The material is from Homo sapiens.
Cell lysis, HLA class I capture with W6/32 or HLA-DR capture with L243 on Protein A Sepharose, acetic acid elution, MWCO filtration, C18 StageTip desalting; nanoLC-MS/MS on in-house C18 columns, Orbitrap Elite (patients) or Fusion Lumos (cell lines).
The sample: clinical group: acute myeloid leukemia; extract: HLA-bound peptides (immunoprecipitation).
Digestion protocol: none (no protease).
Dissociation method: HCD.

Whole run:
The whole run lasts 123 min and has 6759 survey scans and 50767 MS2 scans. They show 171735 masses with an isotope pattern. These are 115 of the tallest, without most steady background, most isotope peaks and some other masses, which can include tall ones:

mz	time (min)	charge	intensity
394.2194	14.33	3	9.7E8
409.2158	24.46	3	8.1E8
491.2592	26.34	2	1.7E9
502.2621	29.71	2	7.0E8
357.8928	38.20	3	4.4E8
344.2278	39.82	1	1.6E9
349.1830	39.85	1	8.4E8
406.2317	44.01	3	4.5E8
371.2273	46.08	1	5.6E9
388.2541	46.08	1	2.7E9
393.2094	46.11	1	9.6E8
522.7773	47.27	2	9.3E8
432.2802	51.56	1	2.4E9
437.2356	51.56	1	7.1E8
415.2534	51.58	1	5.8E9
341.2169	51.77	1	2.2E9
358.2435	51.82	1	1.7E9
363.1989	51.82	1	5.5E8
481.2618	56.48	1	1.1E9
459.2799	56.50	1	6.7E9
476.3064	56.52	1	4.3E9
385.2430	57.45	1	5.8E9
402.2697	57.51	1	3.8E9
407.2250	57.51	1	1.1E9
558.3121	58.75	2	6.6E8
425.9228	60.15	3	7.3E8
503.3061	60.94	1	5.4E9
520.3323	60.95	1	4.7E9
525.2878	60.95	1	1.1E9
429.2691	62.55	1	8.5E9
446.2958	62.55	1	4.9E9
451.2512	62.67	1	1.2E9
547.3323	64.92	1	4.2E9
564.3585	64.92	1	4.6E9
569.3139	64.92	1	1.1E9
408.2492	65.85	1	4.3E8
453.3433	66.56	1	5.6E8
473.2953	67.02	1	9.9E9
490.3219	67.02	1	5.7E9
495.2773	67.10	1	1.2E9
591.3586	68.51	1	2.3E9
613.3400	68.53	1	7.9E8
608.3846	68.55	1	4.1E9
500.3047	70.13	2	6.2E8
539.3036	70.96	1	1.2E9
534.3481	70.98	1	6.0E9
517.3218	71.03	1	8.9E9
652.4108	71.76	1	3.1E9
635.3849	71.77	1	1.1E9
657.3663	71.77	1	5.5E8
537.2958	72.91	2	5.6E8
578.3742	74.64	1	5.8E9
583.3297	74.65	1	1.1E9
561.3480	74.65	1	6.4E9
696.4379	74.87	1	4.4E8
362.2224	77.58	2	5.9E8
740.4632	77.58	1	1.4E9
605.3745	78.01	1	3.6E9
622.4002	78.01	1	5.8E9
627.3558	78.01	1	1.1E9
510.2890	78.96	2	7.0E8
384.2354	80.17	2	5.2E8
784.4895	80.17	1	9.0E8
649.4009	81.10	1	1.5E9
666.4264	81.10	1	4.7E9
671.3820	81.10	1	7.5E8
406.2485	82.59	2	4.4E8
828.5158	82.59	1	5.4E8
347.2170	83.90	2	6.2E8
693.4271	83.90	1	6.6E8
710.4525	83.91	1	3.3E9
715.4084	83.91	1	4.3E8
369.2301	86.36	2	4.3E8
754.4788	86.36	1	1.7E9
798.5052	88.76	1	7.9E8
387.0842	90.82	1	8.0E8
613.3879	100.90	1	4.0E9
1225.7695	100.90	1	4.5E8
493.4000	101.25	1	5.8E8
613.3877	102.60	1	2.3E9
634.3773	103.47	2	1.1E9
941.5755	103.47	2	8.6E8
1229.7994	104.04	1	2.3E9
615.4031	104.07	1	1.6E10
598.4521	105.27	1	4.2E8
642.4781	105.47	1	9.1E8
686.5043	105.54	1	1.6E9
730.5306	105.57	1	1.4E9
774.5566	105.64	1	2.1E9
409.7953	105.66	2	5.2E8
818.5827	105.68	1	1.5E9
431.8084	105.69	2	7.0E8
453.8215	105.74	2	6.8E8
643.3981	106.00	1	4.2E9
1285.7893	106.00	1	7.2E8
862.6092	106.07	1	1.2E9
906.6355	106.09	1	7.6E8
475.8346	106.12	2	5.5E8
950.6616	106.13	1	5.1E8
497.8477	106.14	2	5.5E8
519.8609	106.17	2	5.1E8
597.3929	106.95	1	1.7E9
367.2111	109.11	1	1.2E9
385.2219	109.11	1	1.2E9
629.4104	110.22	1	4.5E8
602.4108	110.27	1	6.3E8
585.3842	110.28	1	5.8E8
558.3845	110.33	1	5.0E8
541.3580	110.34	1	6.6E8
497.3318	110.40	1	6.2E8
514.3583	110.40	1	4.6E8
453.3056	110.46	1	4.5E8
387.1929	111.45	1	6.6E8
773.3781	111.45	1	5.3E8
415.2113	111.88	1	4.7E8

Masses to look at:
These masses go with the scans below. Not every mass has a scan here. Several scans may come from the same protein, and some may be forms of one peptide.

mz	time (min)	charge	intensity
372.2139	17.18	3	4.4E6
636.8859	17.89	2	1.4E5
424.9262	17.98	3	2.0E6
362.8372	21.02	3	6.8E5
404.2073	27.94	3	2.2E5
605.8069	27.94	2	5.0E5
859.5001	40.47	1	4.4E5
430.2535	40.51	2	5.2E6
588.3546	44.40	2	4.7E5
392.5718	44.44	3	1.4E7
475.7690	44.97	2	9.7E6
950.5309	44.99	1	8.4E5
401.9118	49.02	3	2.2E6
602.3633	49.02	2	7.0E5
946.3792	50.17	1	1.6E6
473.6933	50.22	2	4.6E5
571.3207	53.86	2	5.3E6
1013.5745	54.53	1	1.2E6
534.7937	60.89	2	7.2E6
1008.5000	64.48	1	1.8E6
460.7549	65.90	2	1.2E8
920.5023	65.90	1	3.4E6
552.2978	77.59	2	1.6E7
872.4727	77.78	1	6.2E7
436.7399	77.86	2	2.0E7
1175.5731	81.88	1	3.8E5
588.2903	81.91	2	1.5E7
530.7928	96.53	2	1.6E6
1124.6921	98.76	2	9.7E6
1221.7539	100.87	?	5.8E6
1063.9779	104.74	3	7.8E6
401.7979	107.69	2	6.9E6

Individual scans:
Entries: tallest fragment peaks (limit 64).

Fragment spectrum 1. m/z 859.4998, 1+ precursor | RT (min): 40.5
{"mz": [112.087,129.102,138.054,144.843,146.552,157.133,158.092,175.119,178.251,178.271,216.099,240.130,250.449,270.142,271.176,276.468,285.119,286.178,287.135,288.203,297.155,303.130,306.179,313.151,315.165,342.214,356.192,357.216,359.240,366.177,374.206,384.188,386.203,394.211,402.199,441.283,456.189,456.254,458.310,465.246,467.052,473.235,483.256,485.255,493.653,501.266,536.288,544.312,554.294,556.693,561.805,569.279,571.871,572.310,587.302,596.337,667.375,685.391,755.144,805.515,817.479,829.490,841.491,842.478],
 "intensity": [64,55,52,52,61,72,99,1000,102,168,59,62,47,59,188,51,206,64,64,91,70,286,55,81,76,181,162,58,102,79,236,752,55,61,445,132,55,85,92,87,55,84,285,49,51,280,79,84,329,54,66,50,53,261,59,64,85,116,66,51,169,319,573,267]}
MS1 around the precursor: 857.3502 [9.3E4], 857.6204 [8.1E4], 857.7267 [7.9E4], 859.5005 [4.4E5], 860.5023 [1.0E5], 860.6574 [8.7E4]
Assigned peaks: y1 +R (175.119) | y2 +I (288.203) | y3 +A (359.240) | y4 +V (458.310) | b3 +SGA (216.099) | b4 +S (303.130) | b5 +V (402.199) | b6 +V (501.266) | b7 +A (572.310) | b8 +I (685.391) | y4-NH3 (441.283) | b4-H2O (285.119) | b5-H2O (384.188) | b6-H2O (483.256) | b7-H2O (554.294) | b8-H2O (667.375) | a5 (374.206) | a7 (544.312) | prec-H2O (841.491) | prec-NH3 (842.478) | internal-SVV (286.178) | internal-GASV (315.165) | internal-ASVV (357.216) | imm(R-NH3) (112.087)
Best hit: SGASVVAIR
Confidence in the match: 99%
Lower-ranked matches: none in contention

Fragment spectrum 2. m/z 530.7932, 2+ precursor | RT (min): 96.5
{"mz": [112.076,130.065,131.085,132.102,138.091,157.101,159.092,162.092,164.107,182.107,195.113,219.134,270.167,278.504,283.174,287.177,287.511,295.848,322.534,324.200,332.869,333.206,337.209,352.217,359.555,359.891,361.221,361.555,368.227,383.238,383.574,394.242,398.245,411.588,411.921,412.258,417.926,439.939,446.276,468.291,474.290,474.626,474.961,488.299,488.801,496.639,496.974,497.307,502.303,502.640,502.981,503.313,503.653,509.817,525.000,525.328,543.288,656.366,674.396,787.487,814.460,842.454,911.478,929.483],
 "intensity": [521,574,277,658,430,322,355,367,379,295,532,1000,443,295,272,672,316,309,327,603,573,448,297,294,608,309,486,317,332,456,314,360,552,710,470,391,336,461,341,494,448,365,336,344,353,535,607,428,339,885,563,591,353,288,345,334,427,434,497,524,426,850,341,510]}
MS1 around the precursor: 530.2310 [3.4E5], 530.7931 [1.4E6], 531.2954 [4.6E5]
Assigned peaks: y1 +L (132.102) | y2 +S (219.134) | y5 +RLW (674.396) | y6 +I (787.487) | y6 2+ (394.242) | b5 (543.288) | b6 +L (656.366) | b7 +W (842.454) | b8 +S (929.483) | b8-H2O (911.478) | a7 (814.460) | imm(W) (159.092)
Best hit: DGTIRLWSL
Confidence in the match: 99%
Lower-ranked matches: none in contention

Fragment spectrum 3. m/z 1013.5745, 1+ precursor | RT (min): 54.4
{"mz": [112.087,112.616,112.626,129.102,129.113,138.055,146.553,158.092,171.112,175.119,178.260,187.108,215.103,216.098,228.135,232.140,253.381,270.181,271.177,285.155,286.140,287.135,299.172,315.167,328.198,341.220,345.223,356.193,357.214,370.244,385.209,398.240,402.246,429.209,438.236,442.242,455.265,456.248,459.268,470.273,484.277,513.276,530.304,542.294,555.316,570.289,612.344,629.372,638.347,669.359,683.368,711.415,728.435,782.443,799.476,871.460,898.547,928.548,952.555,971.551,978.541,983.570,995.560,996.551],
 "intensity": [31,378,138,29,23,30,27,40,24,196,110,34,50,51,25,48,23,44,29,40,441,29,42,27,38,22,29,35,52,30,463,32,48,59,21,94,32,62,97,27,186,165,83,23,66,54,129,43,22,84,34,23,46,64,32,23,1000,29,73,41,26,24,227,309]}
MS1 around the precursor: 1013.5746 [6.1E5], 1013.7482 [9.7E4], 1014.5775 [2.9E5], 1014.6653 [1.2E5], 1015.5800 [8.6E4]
Assigned peaks: y1 +R (175.119) | y2 +G (232.140) | y3 +L (345.223) | y4 +G (402.246) | y5 +G (459.268) | y6 +A (530.304) | y7 +V (629.372) | y8 +V (728.435) | y9 +A (799.476) | y10 +V (898.547) | b2 +DV (215.103) | b3 +A (286.140) | b4 +V (385.209) | b5 +V (484.277) | b6 +A (555.316) | b7 +G (612.344) | b8 +G (669.359) | b9 +L (782.443) | y5-NH3 (442.242) | y6-NH3 (513.276) | y8-NH3 (711.415) | a2 (187.108) | a4 (357.214) | prec-H2O (995.560) | prec-NH3 (996.551) | internal-VA (171.112) | internal-VAG (228.135) | internal-VAV (270.181) | internal-VAGG (285.155) | internal-AGGL (299.172) | internal-AVVA (341.220) | imm(R-NH3) (112.087) | imm(R) (129.113)
Best hit: DVAVVAGGLGR
Confidence in the match: 99%
Lower-ranked matches: none in contention

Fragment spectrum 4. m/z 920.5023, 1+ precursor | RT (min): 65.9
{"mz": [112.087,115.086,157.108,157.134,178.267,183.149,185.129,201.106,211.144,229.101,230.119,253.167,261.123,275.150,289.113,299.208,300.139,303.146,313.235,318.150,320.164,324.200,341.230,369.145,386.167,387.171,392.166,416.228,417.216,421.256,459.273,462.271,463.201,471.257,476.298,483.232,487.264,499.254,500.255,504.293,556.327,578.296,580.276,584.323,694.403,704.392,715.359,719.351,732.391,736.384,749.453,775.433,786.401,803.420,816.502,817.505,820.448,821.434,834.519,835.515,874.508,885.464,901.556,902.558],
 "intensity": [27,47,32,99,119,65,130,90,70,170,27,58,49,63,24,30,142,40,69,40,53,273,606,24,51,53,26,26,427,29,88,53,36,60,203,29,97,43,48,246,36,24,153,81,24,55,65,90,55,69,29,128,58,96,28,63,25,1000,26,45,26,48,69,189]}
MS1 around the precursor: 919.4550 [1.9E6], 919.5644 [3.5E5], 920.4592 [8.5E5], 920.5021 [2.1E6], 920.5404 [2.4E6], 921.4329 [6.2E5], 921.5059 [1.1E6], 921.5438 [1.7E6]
Assigned peaks: y3 +MAV (320.164) | y4 +P (417.216) | y5 +Y (580.276) | y6 +R (736.384) | b2 +AL (185.129) | b3 +R (341.230) | b4 +Y (504.293) | b6 +PM (732.391) | b7 +A (803.420) | y6-NH3 (719.351) | b4-NH3 (487.264) | b5-NH3 (584.323) | b6-NH3 (715.359) | b7-NH3 (786.401) | a2 (157.134) | a3 (313.235) | a4 (476.298) | a6 (704.392) | a7 (775.433) | internal-PMA (300.139) | internal-YPM (392.166) | internal-YPMA (463.201) | imm(R-NH3) (112.087)
Best hit: ALRYPMAV
Confidence in the match: 99%
Lower-ranked matches: none in contention

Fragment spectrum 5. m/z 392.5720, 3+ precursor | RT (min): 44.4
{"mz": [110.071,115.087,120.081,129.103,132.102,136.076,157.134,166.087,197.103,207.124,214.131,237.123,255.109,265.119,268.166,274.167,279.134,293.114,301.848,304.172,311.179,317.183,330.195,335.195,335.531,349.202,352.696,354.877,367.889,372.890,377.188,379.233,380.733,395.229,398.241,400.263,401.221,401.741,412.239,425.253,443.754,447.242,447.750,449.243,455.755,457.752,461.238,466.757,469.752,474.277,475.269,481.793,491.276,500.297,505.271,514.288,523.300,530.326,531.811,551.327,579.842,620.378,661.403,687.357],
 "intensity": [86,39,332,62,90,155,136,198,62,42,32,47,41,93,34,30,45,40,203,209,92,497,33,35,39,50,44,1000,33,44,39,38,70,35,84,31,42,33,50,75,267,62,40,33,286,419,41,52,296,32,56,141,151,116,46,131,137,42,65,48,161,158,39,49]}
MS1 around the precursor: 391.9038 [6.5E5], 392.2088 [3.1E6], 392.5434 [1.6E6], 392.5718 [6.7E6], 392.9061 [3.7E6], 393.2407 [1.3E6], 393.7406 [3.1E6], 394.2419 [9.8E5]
Assigned peaks: y1 +L (132.102) | y4 +REL (530.326) | y6 2+ +LR (400.263) | y7 2+ +Y (481.793) | b2 +GR (214.131) | b3 +Y (377.188) | b6 2+ +LRR (401.741) | y8-NH3 2+ (551.327) | b2-NH3 (197.103) | b7-NH3 2+ (457.752) | b8-NH3 2+ (514.288) | a3 (349.202) | imm(Y) (136.076)
Best hit: GRYLRRELL
Confidence in the match: 95%
Lower-ranked matches: none in contention

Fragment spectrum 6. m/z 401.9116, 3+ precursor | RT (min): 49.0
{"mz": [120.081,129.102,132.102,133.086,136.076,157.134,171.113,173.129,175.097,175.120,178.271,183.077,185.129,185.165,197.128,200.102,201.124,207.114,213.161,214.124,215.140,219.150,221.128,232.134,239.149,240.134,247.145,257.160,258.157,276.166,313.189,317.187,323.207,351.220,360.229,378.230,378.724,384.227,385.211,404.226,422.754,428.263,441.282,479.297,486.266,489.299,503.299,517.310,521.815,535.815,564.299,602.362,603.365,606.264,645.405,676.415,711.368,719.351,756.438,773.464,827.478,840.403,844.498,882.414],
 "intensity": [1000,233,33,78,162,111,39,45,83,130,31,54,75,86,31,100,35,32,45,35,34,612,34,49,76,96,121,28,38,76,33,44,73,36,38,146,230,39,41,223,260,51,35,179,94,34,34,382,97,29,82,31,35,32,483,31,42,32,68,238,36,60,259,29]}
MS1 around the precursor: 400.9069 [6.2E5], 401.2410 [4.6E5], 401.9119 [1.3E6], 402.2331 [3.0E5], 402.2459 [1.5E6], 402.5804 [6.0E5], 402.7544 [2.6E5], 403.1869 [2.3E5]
Assigned peaks: y1 +R (175.120) | y2 +T (276.166) | y3 +Q (404.226) | y4 +I (517.310) | y5 +K (645.405) | y5 2+ (323.207) | y6 +Q (773.464) | y7 +A (844.498) | y7 2+ (422.754) | y8 2+ +I (479.297) | b2 +FV (247.145) | b3 +I (360.229) | y2-H2O (258.157) | y6-NH3 (756.438) | y6-H2O 2+ (378.230) | y6-NH3 2+ (378.724) | y7-NH3 (827.478) | a2 (219.150) | prec 2+ (602.362) | internal-IA-CO (157.134) | internal-IA (185.129) | internal-VI-CO (185.165) | internal-AQ (200.102) | internal-VI (213.161) | internal-QK (257.160) | internal-IAQ (313.189) | internal-IAQK (441.282) | imm(F) (120.081)
Best hit: FVIAQKIQTR
Confidence in the match: 99%
Lower-ranked matches: none in contention

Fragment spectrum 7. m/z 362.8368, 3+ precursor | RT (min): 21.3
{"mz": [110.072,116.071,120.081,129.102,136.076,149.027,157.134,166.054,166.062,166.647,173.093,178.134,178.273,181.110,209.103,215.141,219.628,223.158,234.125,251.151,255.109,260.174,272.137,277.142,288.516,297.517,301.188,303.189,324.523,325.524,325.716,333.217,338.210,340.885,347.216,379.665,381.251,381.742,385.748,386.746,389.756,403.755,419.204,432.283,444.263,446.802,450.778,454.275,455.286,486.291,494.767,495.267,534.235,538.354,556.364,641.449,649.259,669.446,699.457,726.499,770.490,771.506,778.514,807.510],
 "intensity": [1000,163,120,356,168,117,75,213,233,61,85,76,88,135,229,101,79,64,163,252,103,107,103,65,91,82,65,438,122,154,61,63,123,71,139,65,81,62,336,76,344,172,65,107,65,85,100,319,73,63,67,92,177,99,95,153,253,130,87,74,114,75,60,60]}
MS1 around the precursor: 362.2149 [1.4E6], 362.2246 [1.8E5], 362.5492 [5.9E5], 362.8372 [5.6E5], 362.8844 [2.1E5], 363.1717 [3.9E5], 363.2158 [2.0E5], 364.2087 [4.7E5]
Assigned peaks: y1 +P (116.071) | y2 +G (173.093) | y3 +K (301.188) | y4 2+ +H (219.628) | y5 2+ +D (277.142) | b2 +DR (272.137) | b3 +F (419.204) | b4 +D (534.235) | b5 +D (649.259) | b2-NH3 (255.109) | imm(H) (110.072) | imm(F) (120.081)
Best hit: DRFDDHKGP
Confidence in the match: 99%
Lower-ranked matches: none in contention

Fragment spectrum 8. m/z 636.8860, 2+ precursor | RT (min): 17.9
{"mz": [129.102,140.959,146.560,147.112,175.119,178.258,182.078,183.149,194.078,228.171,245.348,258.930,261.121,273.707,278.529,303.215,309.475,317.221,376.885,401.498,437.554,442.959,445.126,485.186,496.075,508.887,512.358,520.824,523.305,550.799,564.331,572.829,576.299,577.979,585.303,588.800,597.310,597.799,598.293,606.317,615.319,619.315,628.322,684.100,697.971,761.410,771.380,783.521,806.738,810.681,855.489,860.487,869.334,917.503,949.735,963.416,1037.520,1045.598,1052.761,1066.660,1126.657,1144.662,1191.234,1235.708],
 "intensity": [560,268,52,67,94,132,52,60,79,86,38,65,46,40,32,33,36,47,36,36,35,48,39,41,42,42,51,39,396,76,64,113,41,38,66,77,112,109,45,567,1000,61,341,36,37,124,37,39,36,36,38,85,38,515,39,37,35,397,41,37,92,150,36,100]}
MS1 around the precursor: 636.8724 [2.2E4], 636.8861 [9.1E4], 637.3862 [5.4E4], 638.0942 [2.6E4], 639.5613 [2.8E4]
Assigned peaks: y1 +K (147.112) | y3 +GL (317.221) | y7 (761.410) | y8 +V (860.487) | y9 +G (917.503) | y10 +K (1045.598) | y10 2+ (523.305) | y11 +V (1144.662) | y11 2+ (572.829) | b2 +KV (228.171) | b5 +KGV (512.358) | b8 +TNQ (855.489) | b11 +TGL (1126.657) | y1-H2O (129.102) | y11-NH3 2+ (564.331)
Best hit: KVKGVTNQTGLK
Confidence in the match: 99%
Lower-ranked matches: none in contention

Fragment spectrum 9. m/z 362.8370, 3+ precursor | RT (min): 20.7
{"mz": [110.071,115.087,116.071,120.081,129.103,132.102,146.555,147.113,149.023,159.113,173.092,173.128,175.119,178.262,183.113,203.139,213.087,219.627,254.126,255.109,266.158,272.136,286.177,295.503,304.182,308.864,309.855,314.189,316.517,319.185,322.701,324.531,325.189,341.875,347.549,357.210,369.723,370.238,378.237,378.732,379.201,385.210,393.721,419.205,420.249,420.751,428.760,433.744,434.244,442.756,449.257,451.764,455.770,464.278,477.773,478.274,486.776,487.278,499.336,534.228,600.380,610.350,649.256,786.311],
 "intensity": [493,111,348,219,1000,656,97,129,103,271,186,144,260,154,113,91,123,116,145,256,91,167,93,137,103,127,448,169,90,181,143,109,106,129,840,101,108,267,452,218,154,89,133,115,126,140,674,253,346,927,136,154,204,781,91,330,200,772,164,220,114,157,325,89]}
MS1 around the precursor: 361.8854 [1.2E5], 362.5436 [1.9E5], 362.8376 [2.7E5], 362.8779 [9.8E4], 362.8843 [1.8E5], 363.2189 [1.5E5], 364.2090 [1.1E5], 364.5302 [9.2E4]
Same precursor as scan 7. Recurring here: that scan's b2, b3, b4, b5, y1, y2 and y4 2+.
Assigned peaks: y1 +P (116.071) | y2 +G (173.092) | y4 2+ +HK (219.627) | b2 +DR (272.136) | b3 +F (419.205) | b4 +D (534.228) | b5 +D (649.256) | b6 +H (786.311) | b2-H2O (254.126) | b2-NH3 (255.109) | imm(H) (110.071) | imm(F) (120.081)
Best hit: DRFDDHKGP
Confidence in the match: 99%
Lower-ranked matches: none in contention

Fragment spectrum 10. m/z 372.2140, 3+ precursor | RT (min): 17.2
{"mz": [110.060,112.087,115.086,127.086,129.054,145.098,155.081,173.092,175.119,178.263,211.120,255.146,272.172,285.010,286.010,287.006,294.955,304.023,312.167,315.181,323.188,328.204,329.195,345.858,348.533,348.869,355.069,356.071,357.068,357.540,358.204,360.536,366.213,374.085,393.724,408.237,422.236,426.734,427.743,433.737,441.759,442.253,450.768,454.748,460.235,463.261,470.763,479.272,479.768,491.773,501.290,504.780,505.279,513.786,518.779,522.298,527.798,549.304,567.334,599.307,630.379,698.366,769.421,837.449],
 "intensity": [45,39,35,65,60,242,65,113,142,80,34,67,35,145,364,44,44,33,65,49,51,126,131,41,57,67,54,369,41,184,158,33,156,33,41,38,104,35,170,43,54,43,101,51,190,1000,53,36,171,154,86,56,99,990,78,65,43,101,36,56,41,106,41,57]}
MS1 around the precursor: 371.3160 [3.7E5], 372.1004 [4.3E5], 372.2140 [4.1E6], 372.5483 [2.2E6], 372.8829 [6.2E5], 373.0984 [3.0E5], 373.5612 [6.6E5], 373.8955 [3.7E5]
Assigned peaks: y1 +R (175.119) | y2 +P (272.172) | y3 +G (329.195) | y4 +M (460.235) | y6 2+ +VR (358.204) | y9 2+ +TAR (522.298) | y9 3+ (348.533) | b2 +AT (173.092) | b6 2+ (328.204) | b7 2+ +M (393.724) | b8 2+ +G (422.236) | b9 2+ +P (470.763) | y2-NH3 (255.146) | y3-NH3 (312.167) | y5-NH3 (599.307) | y7-NH3 2+ (427.743) | y8-NH3 2+ (463.261) | y9-NH3 2+ (513.786) | b2-H2O (155.081) | b7-NH3 (769.421) | a2 (145.098) | prec-H2O 3+ (366.213) | imm(R-NH3) (112.087) | y9 3+ M+1 (348.869)
Best hit: ATARVRMGPR
Confidence in the match: 99%
Lower-ranked matches: none in contention

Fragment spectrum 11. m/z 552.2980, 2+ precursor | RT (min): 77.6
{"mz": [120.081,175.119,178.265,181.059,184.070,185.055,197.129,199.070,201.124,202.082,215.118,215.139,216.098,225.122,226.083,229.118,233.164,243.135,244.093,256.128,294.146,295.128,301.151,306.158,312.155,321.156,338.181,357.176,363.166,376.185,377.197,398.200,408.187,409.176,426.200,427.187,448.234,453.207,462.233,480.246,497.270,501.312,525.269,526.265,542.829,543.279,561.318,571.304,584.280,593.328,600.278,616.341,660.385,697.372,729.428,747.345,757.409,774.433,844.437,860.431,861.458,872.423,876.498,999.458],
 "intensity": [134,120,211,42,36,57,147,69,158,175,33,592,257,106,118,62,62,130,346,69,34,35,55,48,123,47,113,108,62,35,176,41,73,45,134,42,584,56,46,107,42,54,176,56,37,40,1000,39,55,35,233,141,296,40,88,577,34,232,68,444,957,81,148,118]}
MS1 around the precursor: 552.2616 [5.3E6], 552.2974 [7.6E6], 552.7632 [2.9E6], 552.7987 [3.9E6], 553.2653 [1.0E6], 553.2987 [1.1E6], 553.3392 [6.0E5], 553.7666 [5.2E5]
Assigned peaks: y1 +R (175.119) | y2 +M (306.158) | y3 +A (377.197) | y4 +A (448.234) | y5 +L (561.318) | y6 +V (660.385) | y7 +N (774.433) | y8 +S (861.458) | b2 +EL (243.135) | b5 +SNV (543.279) | y7-NH3 (757.409) | y8-NH3 (844.437) | b2-H2O (225.122) | b3-H2O (312.155) | b4-H2O (426.200) | b4-NH3 (427.187) | b5-H2O (525.269) | a2 (215.139) | internal-SN-H2O (184.070) | internal-LS (201.124) | internal-SN (202.082) | internal-SNV (301.151)
Best hit: ELSNVLAAMR
Confidence in the match: 99%
Lower-ranked matches: none in contention
Probable second peptide in the scan: NEIFFDRY/2 at m/z 552.26, with b2 (244.093) | y2 (338.181) | b3 (357.176) | y3 (453.207) | y4 (600.278) | y5 (747.345) | y6 (860.431)

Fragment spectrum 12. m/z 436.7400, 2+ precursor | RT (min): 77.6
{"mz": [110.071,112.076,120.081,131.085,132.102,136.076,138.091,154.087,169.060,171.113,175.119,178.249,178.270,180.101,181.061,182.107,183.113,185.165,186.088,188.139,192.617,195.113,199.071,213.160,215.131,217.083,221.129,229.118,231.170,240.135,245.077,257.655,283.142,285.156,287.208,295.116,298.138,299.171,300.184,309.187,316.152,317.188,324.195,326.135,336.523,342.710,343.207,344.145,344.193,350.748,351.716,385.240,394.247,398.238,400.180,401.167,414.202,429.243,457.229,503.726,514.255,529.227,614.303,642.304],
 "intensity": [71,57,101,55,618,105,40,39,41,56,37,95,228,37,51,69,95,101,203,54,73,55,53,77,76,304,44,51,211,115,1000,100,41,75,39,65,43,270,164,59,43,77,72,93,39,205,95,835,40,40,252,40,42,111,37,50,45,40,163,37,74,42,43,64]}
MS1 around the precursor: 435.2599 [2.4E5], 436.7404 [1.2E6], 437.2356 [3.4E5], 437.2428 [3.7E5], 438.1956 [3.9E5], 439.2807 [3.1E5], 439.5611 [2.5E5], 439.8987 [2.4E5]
Assigned peaks: y1 +L (132.102) | y2 +V (231.170) | b2 +DE (245.077) | b3 +V (344.145) | b4 +I (457.229) | b5 +G (514.255) | b6 +Q (642.304) | y2-H2O (213.160) | y4-H2O (398.238) | b3-H2O (326.135) | a2 (217.083) | a3 (316.152) | internal-IG (171.113) | internal-GQ (186.088) | internal-EV (229.118) | internal-GQV (285.156) | internal-IGQ (299.171)
Best hit: DEVIGQVL
Confidence in the match: 98%
Lower-ranked matches: none in contention

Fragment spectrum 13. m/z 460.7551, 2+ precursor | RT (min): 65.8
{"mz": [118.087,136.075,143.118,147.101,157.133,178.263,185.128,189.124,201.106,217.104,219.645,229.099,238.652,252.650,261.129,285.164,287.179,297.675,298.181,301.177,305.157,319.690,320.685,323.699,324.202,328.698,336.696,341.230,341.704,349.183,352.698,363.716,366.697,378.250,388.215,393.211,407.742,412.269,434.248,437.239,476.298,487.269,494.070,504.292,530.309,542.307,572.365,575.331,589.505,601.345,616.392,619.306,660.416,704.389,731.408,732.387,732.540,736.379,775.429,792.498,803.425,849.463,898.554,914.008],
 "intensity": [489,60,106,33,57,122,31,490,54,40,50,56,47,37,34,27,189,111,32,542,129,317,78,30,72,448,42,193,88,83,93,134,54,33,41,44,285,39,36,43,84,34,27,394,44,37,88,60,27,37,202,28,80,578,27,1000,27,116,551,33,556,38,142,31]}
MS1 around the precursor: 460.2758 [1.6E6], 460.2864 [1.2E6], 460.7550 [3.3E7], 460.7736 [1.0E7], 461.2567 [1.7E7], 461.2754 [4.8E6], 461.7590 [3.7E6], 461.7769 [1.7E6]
Same neutral mass as scan 4, in a different charge state and at about the same time. Recurring here: that scan's b2, b3, b4, b6, b7 and y6.
Assigned peaks: y1 +V (118.087) | y2 +A (189.124) | y6 (736.379) | y7 +L (849.463) | b2 +AL (185.128) | b3 +R (341.230) | b4 +Y (504.292) | b4 2+ (252.650) | b5 +P (601.345) | b5 2+ (301.177) | b6 +M (732.387) | b6 2+ (366.697) | b7 +A (803.425) | b3-NH3 (324.202) | b4-NH3 (487.269) | b7-H2O 2+ (393.211) | a2 (157.133) | a4 (476.298) | a6 (704.389) | a7 (775.429) | internal-PM-CO (201.106) | internal-PM (229.099) | internal-LRYP (530.309) | imm(Y) (136.075)
Best hit: ALRYPMAV
Confidence in the match: 99%
Lower-ranked matches: none in contention

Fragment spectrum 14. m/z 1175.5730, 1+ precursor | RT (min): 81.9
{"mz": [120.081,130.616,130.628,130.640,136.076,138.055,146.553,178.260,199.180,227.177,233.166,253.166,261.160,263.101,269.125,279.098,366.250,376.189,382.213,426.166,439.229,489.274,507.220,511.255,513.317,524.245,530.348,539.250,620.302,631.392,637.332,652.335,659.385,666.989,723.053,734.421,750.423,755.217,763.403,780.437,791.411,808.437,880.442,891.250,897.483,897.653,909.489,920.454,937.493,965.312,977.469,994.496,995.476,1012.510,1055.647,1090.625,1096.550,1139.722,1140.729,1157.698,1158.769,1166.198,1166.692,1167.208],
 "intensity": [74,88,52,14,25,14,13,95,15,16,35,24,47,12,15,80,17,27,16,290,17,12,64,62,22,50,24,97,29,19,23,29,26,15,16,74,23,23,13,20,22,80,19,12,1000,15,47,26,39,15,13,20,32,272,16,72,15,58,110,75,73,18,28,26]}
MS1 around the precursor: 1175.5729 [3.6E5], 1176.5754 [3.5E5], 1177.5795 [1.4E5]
Assigned peaks: y4 (524.245) | y5 +I (637.332) | y7 +FL (897.483) | y8 +D (1012.510) | b2 +YD (279.098) | b3 +F (426.166) | b4 +L (539.250) | b5 +I (652.335) | b6 +R (808.437) | b8 +EG (994.496) | y4-NH3 (507.220) | y5-NH3 (620.302) | y8-NH3 (995.476) | b6-NH3 (791.411) | b7-NH3 (920.454) | b8-NH3 (977.469) | a4 (511.255) | a6 (780.437) | internal-LI-CO (199.180) | internal-LI (227.177) | internal-FL-CO (233.166) | internal-FL (261.160) | internal-DF (263.101) | internal-DFL (376.189) | internal-DFLI (489.274) | internal-FLIR (530.348) | imm(F) (120.081) | imm(Y) (136.076)
Best hit: YDFLIREGY
Confidence in the match: 99%
Lower-ranked matches: none in contention

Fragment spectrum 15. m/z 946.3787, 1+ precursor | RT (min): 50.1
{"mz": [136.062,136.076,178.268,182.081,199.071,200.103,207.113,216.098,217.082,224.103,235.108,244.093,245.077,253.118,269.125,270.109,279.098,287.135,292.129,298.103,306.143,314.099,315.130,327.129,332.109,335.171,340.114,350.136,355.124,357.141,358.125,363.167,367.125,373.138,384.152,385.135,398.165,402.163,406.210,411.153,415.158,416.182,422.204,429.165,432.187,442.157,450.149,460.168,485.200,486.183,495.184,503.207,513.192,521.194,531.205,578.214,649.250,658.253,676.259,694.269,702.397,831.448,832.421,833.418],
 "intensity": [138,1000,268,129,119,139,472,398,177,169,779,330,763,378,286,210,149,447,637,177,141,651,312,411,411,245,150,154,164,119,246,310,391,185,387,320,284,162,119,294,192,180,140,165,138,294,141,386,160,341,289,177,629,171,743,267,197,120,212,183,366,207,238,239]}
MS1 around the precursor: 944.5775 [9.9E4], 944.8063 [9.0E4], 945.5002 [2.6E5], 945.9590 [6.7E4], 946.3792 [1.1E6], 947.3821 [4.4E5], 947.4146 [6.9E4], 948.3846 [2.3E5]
Assigned peaks: y1 +Y (182.081) | y2 +A (253.118) | y3 +Y (416.182) | b2 +DE (245.077) | b3 +S (332.109) | b5 +AG (460.168) | b6 +A (531.205) | b7 +Y (694.269) | y2-H2O (235.108) | b4-H2O (385.135) | b5-H2O (442.157) | b6-H2O (513.192) | b7-H2O (676.259) | a2 (217.082) | a6 (503.207) | internal-AGA (200.103) | internal-SAG (216.098) | internal-SAGA (287.135) | internal-GAY (292.129) | internal-AYA (306.143) | internal-AGAY (363.167) | imm(Y) (136.076)
Best hit: DESAGAYAY
Confidence in the match: 99%
Lower-ranked matches: none in contention

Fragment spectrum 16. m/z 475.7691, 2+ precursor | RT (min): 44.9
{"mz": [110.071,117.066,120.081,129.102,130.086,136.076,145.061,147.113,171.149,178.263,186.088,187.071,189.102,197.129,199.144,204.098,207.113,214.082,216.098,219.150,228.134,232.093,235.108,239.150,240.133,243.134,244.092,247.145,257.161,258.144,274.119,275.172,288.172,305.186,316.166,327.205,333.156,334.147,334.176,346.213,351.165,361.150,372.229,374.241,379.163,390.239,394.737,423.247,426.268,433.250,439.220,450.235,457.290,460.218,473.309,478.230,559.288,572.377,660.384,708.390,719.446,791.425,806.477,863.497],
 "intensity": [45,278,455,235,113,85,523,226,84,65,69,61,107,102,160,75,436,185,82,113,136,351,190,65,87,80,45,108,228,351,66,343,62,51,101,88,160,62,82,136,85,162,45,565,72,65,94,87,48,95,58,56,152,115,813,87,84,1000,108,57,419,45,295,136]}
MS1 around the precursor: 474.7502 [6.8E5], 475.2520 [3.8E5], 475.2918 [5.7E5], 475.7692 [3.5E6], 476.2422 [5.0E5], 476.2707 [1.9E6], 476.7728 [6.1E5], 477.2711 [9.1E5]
Assigned peaks: y1 +K (147.113) | y2 +Q (275.172) | y3 +V (374.241) | y4 +V (473.309) | y5 +V (572.377) | y6 +F (719.446) | y7 +S (806.477) | y8 +G (863.497) | b2 +SG (145.061) | b3 +S (232.093) | b4 +F (379.163) | b5 +V (478.230) | y1-H2O (129.102) | y1-NH3 (130.086) | y2-H2O (257.161) | y2-NH3 (258.144) | y7-H2O 2+ (394.737) | y8-H2O 2+ (423.247) | b3-H2O (214.082) | b4-H2O (361.150) | b5-H2O (460.218) | b6-H2O (559.288) | a2 (117.066) | a3 (204.098) | a4 (351.165) | a5 (450.235) | internal-VV-CO (171.149) | internal-VV (199.144) | internal-SF-CO (207.113) | internal-FV-CO (219.150) | internal-VQ (228.134) | internal-SF (235.108) | internal-FV (247.145) | internal-SFV-H2O (316.166) | internal-VVQ (327.205) | internal-SFV (334.176) | internal-FVV (346.213) | internal-VVVQ (426.268) | imm(F) (120.081)
Best hit: SGSFVVVQK
Confidence in the match: 99%
Lower-ranked matches: none in contention

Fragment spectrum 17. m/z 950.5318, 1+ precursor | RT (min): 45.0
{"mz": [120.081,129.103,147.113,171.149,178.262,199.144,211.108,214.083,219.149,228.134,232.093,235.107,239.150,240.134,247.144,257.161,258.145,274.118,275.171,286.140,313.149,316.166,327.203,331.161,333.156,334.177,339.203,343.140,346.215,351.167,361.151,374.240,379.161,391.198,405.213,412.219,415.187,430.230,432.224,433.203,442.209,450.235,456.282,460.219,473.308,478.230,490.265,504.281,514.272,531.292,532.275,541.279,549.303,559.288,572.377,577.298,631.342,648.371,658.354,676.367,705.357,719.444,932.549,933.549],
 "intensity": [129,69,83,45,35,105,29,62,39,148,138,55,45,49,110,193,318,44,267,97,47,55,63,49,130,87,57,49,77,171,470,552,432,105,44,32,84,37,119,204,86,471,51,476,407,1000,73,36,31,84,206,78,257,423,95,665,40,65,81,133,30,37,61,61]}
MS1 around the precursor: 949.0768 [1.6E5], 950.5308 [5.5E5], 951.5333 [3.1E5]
The same neutral mass as scan 16, at another charge and at about the same time. The peaks in common include scan 16's b4, b5, y1, y2, y3, y4, y5 and y6.
Assigned peaks: y1 +K (147.113) | y2 +Q (275.171) | y3 +V (374.240) | y4 +V (473.308) | y5 +V (572.377) | y6 +F (719.444) | b3 +SGS (232.093) | b4 +F (379.161) | b5 +V (478.230) | b6 +V (577.298) | b7 +V (676.367) | y1-H2O (129.103) | y2-H2O (257.161) | y4-NH3 (456.282) | b4-H2O (361.151) | b5-H2O (460.219) | b6-H2O (559.288) | b7-H2O (658.354) | a4 (351.167) | a5 (450.235) | a6 (549.303) | a7 (648.371) | internal-VV-CO (171.149) | internal-VV (199.144) | internal-FV-CO (219.149) | internal-VQ (228.134) | internal-SF (235.107) | internal-FV (247.144) | internal-SFV-H2O (316.166) | internal-VVQ (327.203) | internal-SFV (334.177) | internal-FVV (346.215) | internal-GSFV (391.198) | imm(F) (120.081)
Best hit: SGSFVVVQK
Confidence in the match: 99%
Lower-ranked matches: none in contention

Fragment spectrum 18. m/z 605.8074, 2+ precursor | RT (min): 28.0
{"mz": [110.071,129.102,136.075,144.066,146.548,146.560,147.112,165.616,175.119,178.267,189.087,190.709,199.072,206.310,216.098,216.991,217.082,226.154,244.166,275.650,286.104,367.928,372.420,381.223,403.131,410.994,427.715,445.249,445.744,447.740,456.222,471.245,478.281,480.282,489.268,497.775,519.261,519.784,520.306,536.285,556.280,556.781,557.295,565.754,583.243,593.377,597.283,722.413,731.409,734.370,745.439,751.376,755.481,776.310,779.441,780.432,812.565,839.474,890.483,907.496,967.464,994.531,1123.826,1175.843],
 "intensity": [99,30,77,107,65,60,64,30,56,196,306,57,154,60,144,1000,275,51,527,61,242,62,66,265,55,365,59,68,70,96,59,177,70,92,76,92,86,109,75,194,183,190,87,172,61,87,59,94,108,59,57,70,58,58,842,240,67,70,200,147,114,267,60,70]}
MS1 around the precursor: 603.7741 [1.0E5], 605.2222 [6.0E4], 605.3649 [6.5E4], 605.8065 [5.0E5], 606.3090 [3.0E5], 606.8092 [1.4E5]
Assigned peaks: y1 +K (147.112) | y2 +P (244.166) | y3 +H (381.223) | y5 +LV (593.377) | y6 +E (722.413) | y7 +G (779.441) | y8 +Q (907.496) | y9 +S (994.531) | y9 2+ (497.775) | b2 +DT (217.082) | y1-H2O (129.102) | y2-H2O (226.154) | y8-NH3 (890.483) | y8-H2O 2+ (445.249) | y8-NH3 2+ (445.744) | b2-H2O (199.072) | b3-H2O (286.104) | a2 (189.087) | prec-NH3 2+ (597.283) | internal-SQ (216.098) | imm(H) (110.071)
Best hit: DTSQGELVHPK
Confidence in the match: 99%
Lower-ranked matches: none in contention

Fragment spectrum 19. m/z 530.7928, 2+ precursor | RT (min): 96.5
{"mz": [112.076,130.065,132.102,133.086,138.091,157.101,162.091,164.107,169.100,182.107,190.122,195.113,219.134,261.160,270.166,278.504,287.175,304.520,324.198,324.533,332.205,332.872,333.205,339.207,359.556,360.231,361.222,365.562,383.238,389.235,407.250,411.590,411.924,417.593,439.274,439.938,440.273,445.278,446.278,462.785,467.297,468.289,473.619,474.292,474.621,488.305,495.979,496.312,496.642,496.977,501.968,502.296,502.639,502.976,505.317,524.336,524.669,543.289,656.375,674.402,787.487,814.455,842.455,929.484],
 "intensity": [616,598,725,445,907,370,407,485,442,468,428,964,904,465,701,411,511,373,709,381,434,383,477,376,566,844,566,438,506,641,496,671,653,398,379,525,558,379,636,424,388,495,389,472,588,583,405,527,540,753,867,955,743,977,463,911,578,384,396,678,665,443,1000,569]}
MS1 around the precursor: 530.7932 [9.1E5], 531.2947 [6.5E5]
Same precursor as scan 2 and at about the same time. Recurring here: scan 2's b5, b6, b7, b8, y1, y2, y5 and y6.
Assigned peaks: y1 +L (132.102) | y2 +S (219.134) | y5 +RLW (674.402) | y6 +I (787.487) | b5 (543.289) | b6 +L (656.375) | b7 +W (842.455) | b8 +S (929.484) | a7 (814.455)
Best hit: DGTIRLWSL
Confidence in the match: 90%
Lower-ranked matches: none in contention

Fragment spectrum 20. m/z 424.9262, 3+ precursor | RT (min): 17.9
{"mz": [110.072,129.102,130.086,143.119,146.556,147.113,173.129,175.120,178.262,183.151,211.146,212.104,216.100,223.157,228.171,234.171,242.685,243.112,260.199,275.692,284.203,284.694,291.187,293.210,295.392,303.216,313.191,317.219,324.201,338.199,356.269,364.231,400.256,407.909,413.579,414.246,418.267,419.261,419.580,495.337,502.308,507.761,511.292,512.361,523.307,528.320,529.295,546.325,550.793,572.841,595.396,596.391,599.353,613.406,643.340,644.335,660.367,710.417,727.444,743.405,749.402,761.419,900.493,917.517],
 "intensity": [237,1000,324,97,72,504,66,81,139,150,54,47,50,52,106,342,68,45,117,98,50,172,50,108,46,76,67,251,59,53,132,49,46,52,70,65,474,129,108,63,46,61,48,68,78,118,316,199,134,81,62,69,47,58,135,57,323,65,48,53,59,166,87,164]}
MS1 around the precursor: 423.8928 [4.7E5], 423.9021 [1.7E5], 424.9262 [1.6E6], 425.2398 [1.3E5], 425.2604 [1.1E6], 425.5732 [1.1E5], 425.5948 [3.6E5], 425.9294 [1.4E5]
The same neutral mass as scan 8, in a different charge state and at about the same time. The peaks in common include that scan's b2, b5, y1, y3, y7, y9, y10 2+ and y11 2+.
Assigned peaks: y1 +K (147.113) | y2 +L (260.199) | y3 +G (317.219) | y4 +T (418.267) | y5 +Q (546.325) | y6 +N (660.367) | y7 +T (761.419) | y9 +GV (917.517) | y10 2+ +K (523.307) | y11 2+ +V (572.841) | b2 +KV (228.171) | b3 +K (356.269) | b5 +GV (512.361) | b6 +T (613.406) | b7 +N (727.444) | b7 2+ (364.231) | y1-H2O (129.102) | y1-NH3 (130.086) | y4-H2O (400.256) | y5-H2O (528.320) | y5-NH3 (529.295) | y6-NH3 (643.340) | y7-H2O (743.405) | y9-NH3 (900.493) | b2-NH3 (211.146) | b5-NH3 (495.337) | b6-H2O (595.396) | b7-NH3 (710.417) | internal-TN (216.100) | internal-NQ (243.112)
Best hit: KVKGVTNQTGLK
Confidence in the match: 99%
Lower-ranked matches: none in contention

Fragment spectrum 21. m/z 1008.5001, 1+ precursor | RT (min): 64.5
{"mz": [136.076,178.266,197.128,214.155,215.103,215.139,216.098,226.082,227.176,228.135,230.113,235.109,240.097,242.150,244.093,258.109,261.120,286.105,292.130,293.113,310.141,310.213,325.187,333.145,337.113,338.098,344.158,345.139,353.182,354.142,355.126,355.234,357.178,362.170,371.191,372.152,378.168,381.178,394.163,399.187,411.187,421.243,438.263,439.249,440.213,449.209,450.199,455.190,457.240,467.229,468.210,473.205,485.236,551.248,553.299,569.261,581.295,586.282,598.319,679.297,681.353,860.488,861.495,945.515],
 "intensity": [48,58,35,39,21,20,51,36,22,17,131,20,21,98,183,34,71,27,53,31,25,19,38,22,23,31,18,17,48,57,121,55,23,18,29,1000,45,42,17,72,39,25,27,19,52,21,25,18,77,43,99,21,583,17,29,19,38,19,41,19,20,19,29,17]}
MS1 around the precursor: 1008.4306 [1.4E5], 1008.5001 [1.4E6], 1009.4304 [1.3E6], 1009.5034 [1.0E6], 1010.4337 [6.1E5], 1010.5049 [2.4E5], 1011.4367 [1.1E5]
Assigned peaks: y3 +GSF (310.141) | y4 +T (411.187) | b2 +QE (258.109) | b3 +L (371.191) | b4 +N (485.236) | b5 +L (598.319) | y2-H2O (235.109) | y3-H2O (292.130) | b4-H2O (467.229) | b4-NH3 (468.210) | b5-NH3 (581.295) | b6-H2O (681.353) | a2 (230.113) | a4 (457.240) | internal-ELN (357.178)
Best hit: QELNLTGSF
Confidence in the match: 95%
Lower-ranked matches: NEQLITQY - 5%
Another sequence also explains some of the peaks.

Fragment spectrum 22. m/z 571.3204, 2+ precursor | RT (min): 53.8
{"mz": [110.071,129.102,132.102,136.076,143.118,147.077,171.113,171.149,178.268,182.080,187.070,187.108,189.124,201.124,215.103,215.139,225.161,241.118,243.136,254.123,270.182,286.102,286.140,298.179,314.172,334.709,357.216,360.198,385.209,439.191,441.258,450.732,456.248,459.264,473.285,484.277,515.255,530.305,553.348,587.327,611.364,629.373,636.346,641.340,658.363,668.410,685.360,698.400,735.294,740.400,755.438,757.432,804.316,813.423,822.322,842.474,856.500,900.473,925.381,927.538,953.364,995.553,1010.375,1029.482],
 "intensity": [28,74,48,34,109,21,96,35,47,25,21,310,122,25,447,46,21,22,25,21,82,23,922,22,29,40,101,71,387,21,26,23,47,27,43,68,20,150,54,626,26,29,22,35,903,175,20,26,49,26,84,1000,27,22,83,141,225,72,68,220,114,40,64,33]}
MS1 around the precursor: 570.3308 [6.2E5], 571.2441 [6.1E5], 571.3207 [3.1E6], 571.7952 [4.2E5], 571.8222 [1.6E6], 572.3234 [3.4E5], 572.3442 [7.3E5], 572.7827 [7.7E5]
Against scan 3, the neutral mass is about 128.06 Da heavier. Shared peaks include scan 3's b2, b3, b4 and b5. Shifted by that mass: scan 3's y2 to 360.198 (y3 here), y3 to 473.285 (y4 here), y4 to 530.305 (y5 here), y5 to 587.327 (y6 here), y6 to 658.363 (y7 here).
Assigned peaks: y1 +Q (147.077) | y3 +GR (360.198) | y4 +L (473.285) | y5 +G (530.305) | y6 +G (587.327) | y7 +A (658.363) | y8 +V (757.432) | y9 +V (856.500) | y10 +A (927.538) | b2 +DV (215.103) | b3 +A (286.140) | b4 +V (385.209) | b5 +V (484.277) | y7-NH3 (641.340) | y8-NH3 (740.400) | a2 (187.108) | a4 (357.216) | internal-VA-CO (143.118) | internal-VA (171.113) | internal-VAV (270.182)
Best hit: DVAVVAGGLGRQ
Confidence in the match: 99%
Lower-ranked matches: none in contention

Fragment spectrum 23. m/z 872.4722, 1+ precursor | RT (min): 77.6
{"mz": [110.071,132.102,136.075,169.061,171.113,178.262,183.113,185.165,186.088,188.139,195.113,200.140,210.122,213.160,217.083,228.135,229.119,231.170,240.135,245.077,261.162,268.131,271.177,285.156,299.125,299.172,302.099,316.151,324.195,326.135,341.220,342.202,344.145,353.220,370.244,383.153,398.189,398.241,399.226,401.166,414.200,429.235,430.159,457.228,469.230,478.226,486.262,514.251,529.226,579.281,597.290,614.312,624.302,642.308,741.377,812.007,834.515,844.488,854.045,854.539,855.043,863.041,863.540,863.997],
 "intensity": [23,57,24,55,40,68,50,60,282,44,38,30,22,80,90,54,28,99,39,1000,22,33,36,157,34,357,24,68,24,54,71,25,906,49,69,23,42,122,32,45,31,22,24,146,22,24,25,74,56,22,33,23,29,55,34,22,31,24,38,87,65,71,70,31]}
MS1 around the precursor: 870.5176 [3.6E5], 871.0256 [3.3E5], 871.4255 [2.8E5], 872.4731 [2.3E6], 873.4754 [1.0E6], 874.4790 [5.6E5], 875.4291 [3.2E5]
Same neutral mass as scan 12, at another charge and at about the same time. Shared peaks include scan 12's b2, b3, b4, b5, b6, y1 and y2.
Assigned peaks: y1 +L (132.102) | y2 +V (231.170) | b2 +DE (245.077) | b3 +V (344.145) | b4 +I (457.228) | b5 +G (514.251) | b6 +Q (642.308) | b7 +V (741.377) | y2-H2O (213.160) | y3-H2O (341.220) | y4-H2O (398.241) | y4-NH3 (399.226) | b6-H2O (624.302) | a2 (217.083) | a3 (316.151) | a4 (429.235) | a6 (614.312) | internal-IG (171.113) | internal-GQ (186.088) | internal-QV-CO (200.140) | internal-QV (228.135) | internal-EV (229.119) | internal-GQV (285.156) | internal-IGQ (299.172) | internal-EVI (342.202)
Best hit: DEVIGQVL
Confidence in the match: 99%
Lower-ranked matches: none in contention

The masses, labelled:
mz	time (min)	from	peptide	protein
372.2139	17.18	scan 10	ATARVRMGPR	ATP6AP1
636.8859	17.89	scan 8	KVKGVTNQTGLK	UTP11
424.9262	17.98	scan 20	KVKGVTNQTGLK	UTP11
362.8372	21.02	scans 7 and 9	DRFDDHKGP	ATP6AP1
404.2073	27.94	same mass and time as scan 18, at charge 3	DTSQGELVHPK	HP1BP3
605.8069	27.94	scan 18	DTSQGELVHPK	HP1BP3
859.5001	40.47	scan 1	SGASVVAIR	HP1BP3
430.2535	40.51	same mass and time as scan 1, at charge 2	SGASVVAIR	HP1BP3
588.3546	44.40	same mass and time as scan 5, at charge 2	GRYLRRELL	IP6K2
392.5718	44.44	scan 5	GRYLRRELL	IP6K2
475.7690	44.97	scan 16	SGSFVVVQK	HP1BP3
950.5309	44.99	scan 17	SGSFVVVQK	HP1BP3
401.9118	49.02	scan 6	FVIAQKIQTR	UTP11
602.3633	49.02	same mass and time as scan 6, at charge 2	FVIAQKIQTR	UTP11
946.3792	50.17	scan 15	DESAGAYAY	IP6K2
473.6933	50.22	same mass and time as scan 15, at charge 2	DESAGAYAY	IP6K2
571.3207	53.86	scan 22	DVAVVAGGLGRQ	ATP6AP1
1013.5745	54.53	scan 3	DVAVVAGGLGR	ATP6AP1
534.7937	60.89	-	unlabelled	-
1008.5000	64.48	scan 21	QELNLTGSF	ATP6AP1
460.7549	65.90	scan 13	ALRYPMAV	RPL36
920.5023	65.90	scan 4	ALRYPMAV	RPL36
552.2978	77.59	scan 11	ELSNVLAAMR	RPL36
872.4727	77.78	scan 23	DEVIGQVL	ATP6AP1
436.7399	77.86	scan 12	DEVIGQVL	ATP6AP1
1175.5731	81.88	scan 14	YDFLIREGY	TADA2A
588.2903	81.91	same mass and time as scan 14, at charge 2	YDFLIREGY	TADA2A
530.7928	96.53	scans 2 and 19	DGTIRLWSL	WDR48
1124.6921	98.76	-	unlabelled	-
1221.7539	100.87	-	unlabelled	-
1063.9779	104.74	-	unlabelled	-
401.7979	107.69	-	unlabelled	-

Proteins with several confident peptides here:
- Scans 1, 16, 17 and 18: 3 peptides of Heterochromatin protein 1-binding protein 3 (HP1BP3, Q5SSJ5). These scans cover residues 4-14, 176-184 and 225-233 of its 553 residues.
- Scans 3, 7, 9, 10, 12, 21, 22 and 23: 6 peptides of V-type proton ATPase subunit S1 (ATP6AP1, Q15904). These scans cover residues 6-15, 200-207, 232-243, 293-301 and 454-462 of its 470 residues.
- Scans 4, 11 and 13: 2 peptides of Large ribosomal subunit protein eL36 (RPL36, Q9Y3U8). These scans cover residues 2-9 and 89-98 of its 105 residues.
- Scans 5 and 15: 2 peptides of Inositol hexakisphosphate kinase 2 (IP6K2, Q9UHH9). These scans cover residues 296-304 and 361-369 of its 426 residues.
- Scans 6, 8 and 20: 2 peptides of Probable U3 small nucleolar RNA-associated protein 11 (UTP11, Q9Y3A2). These scans cover residues 178-189 and 213-222 of its 253 residues.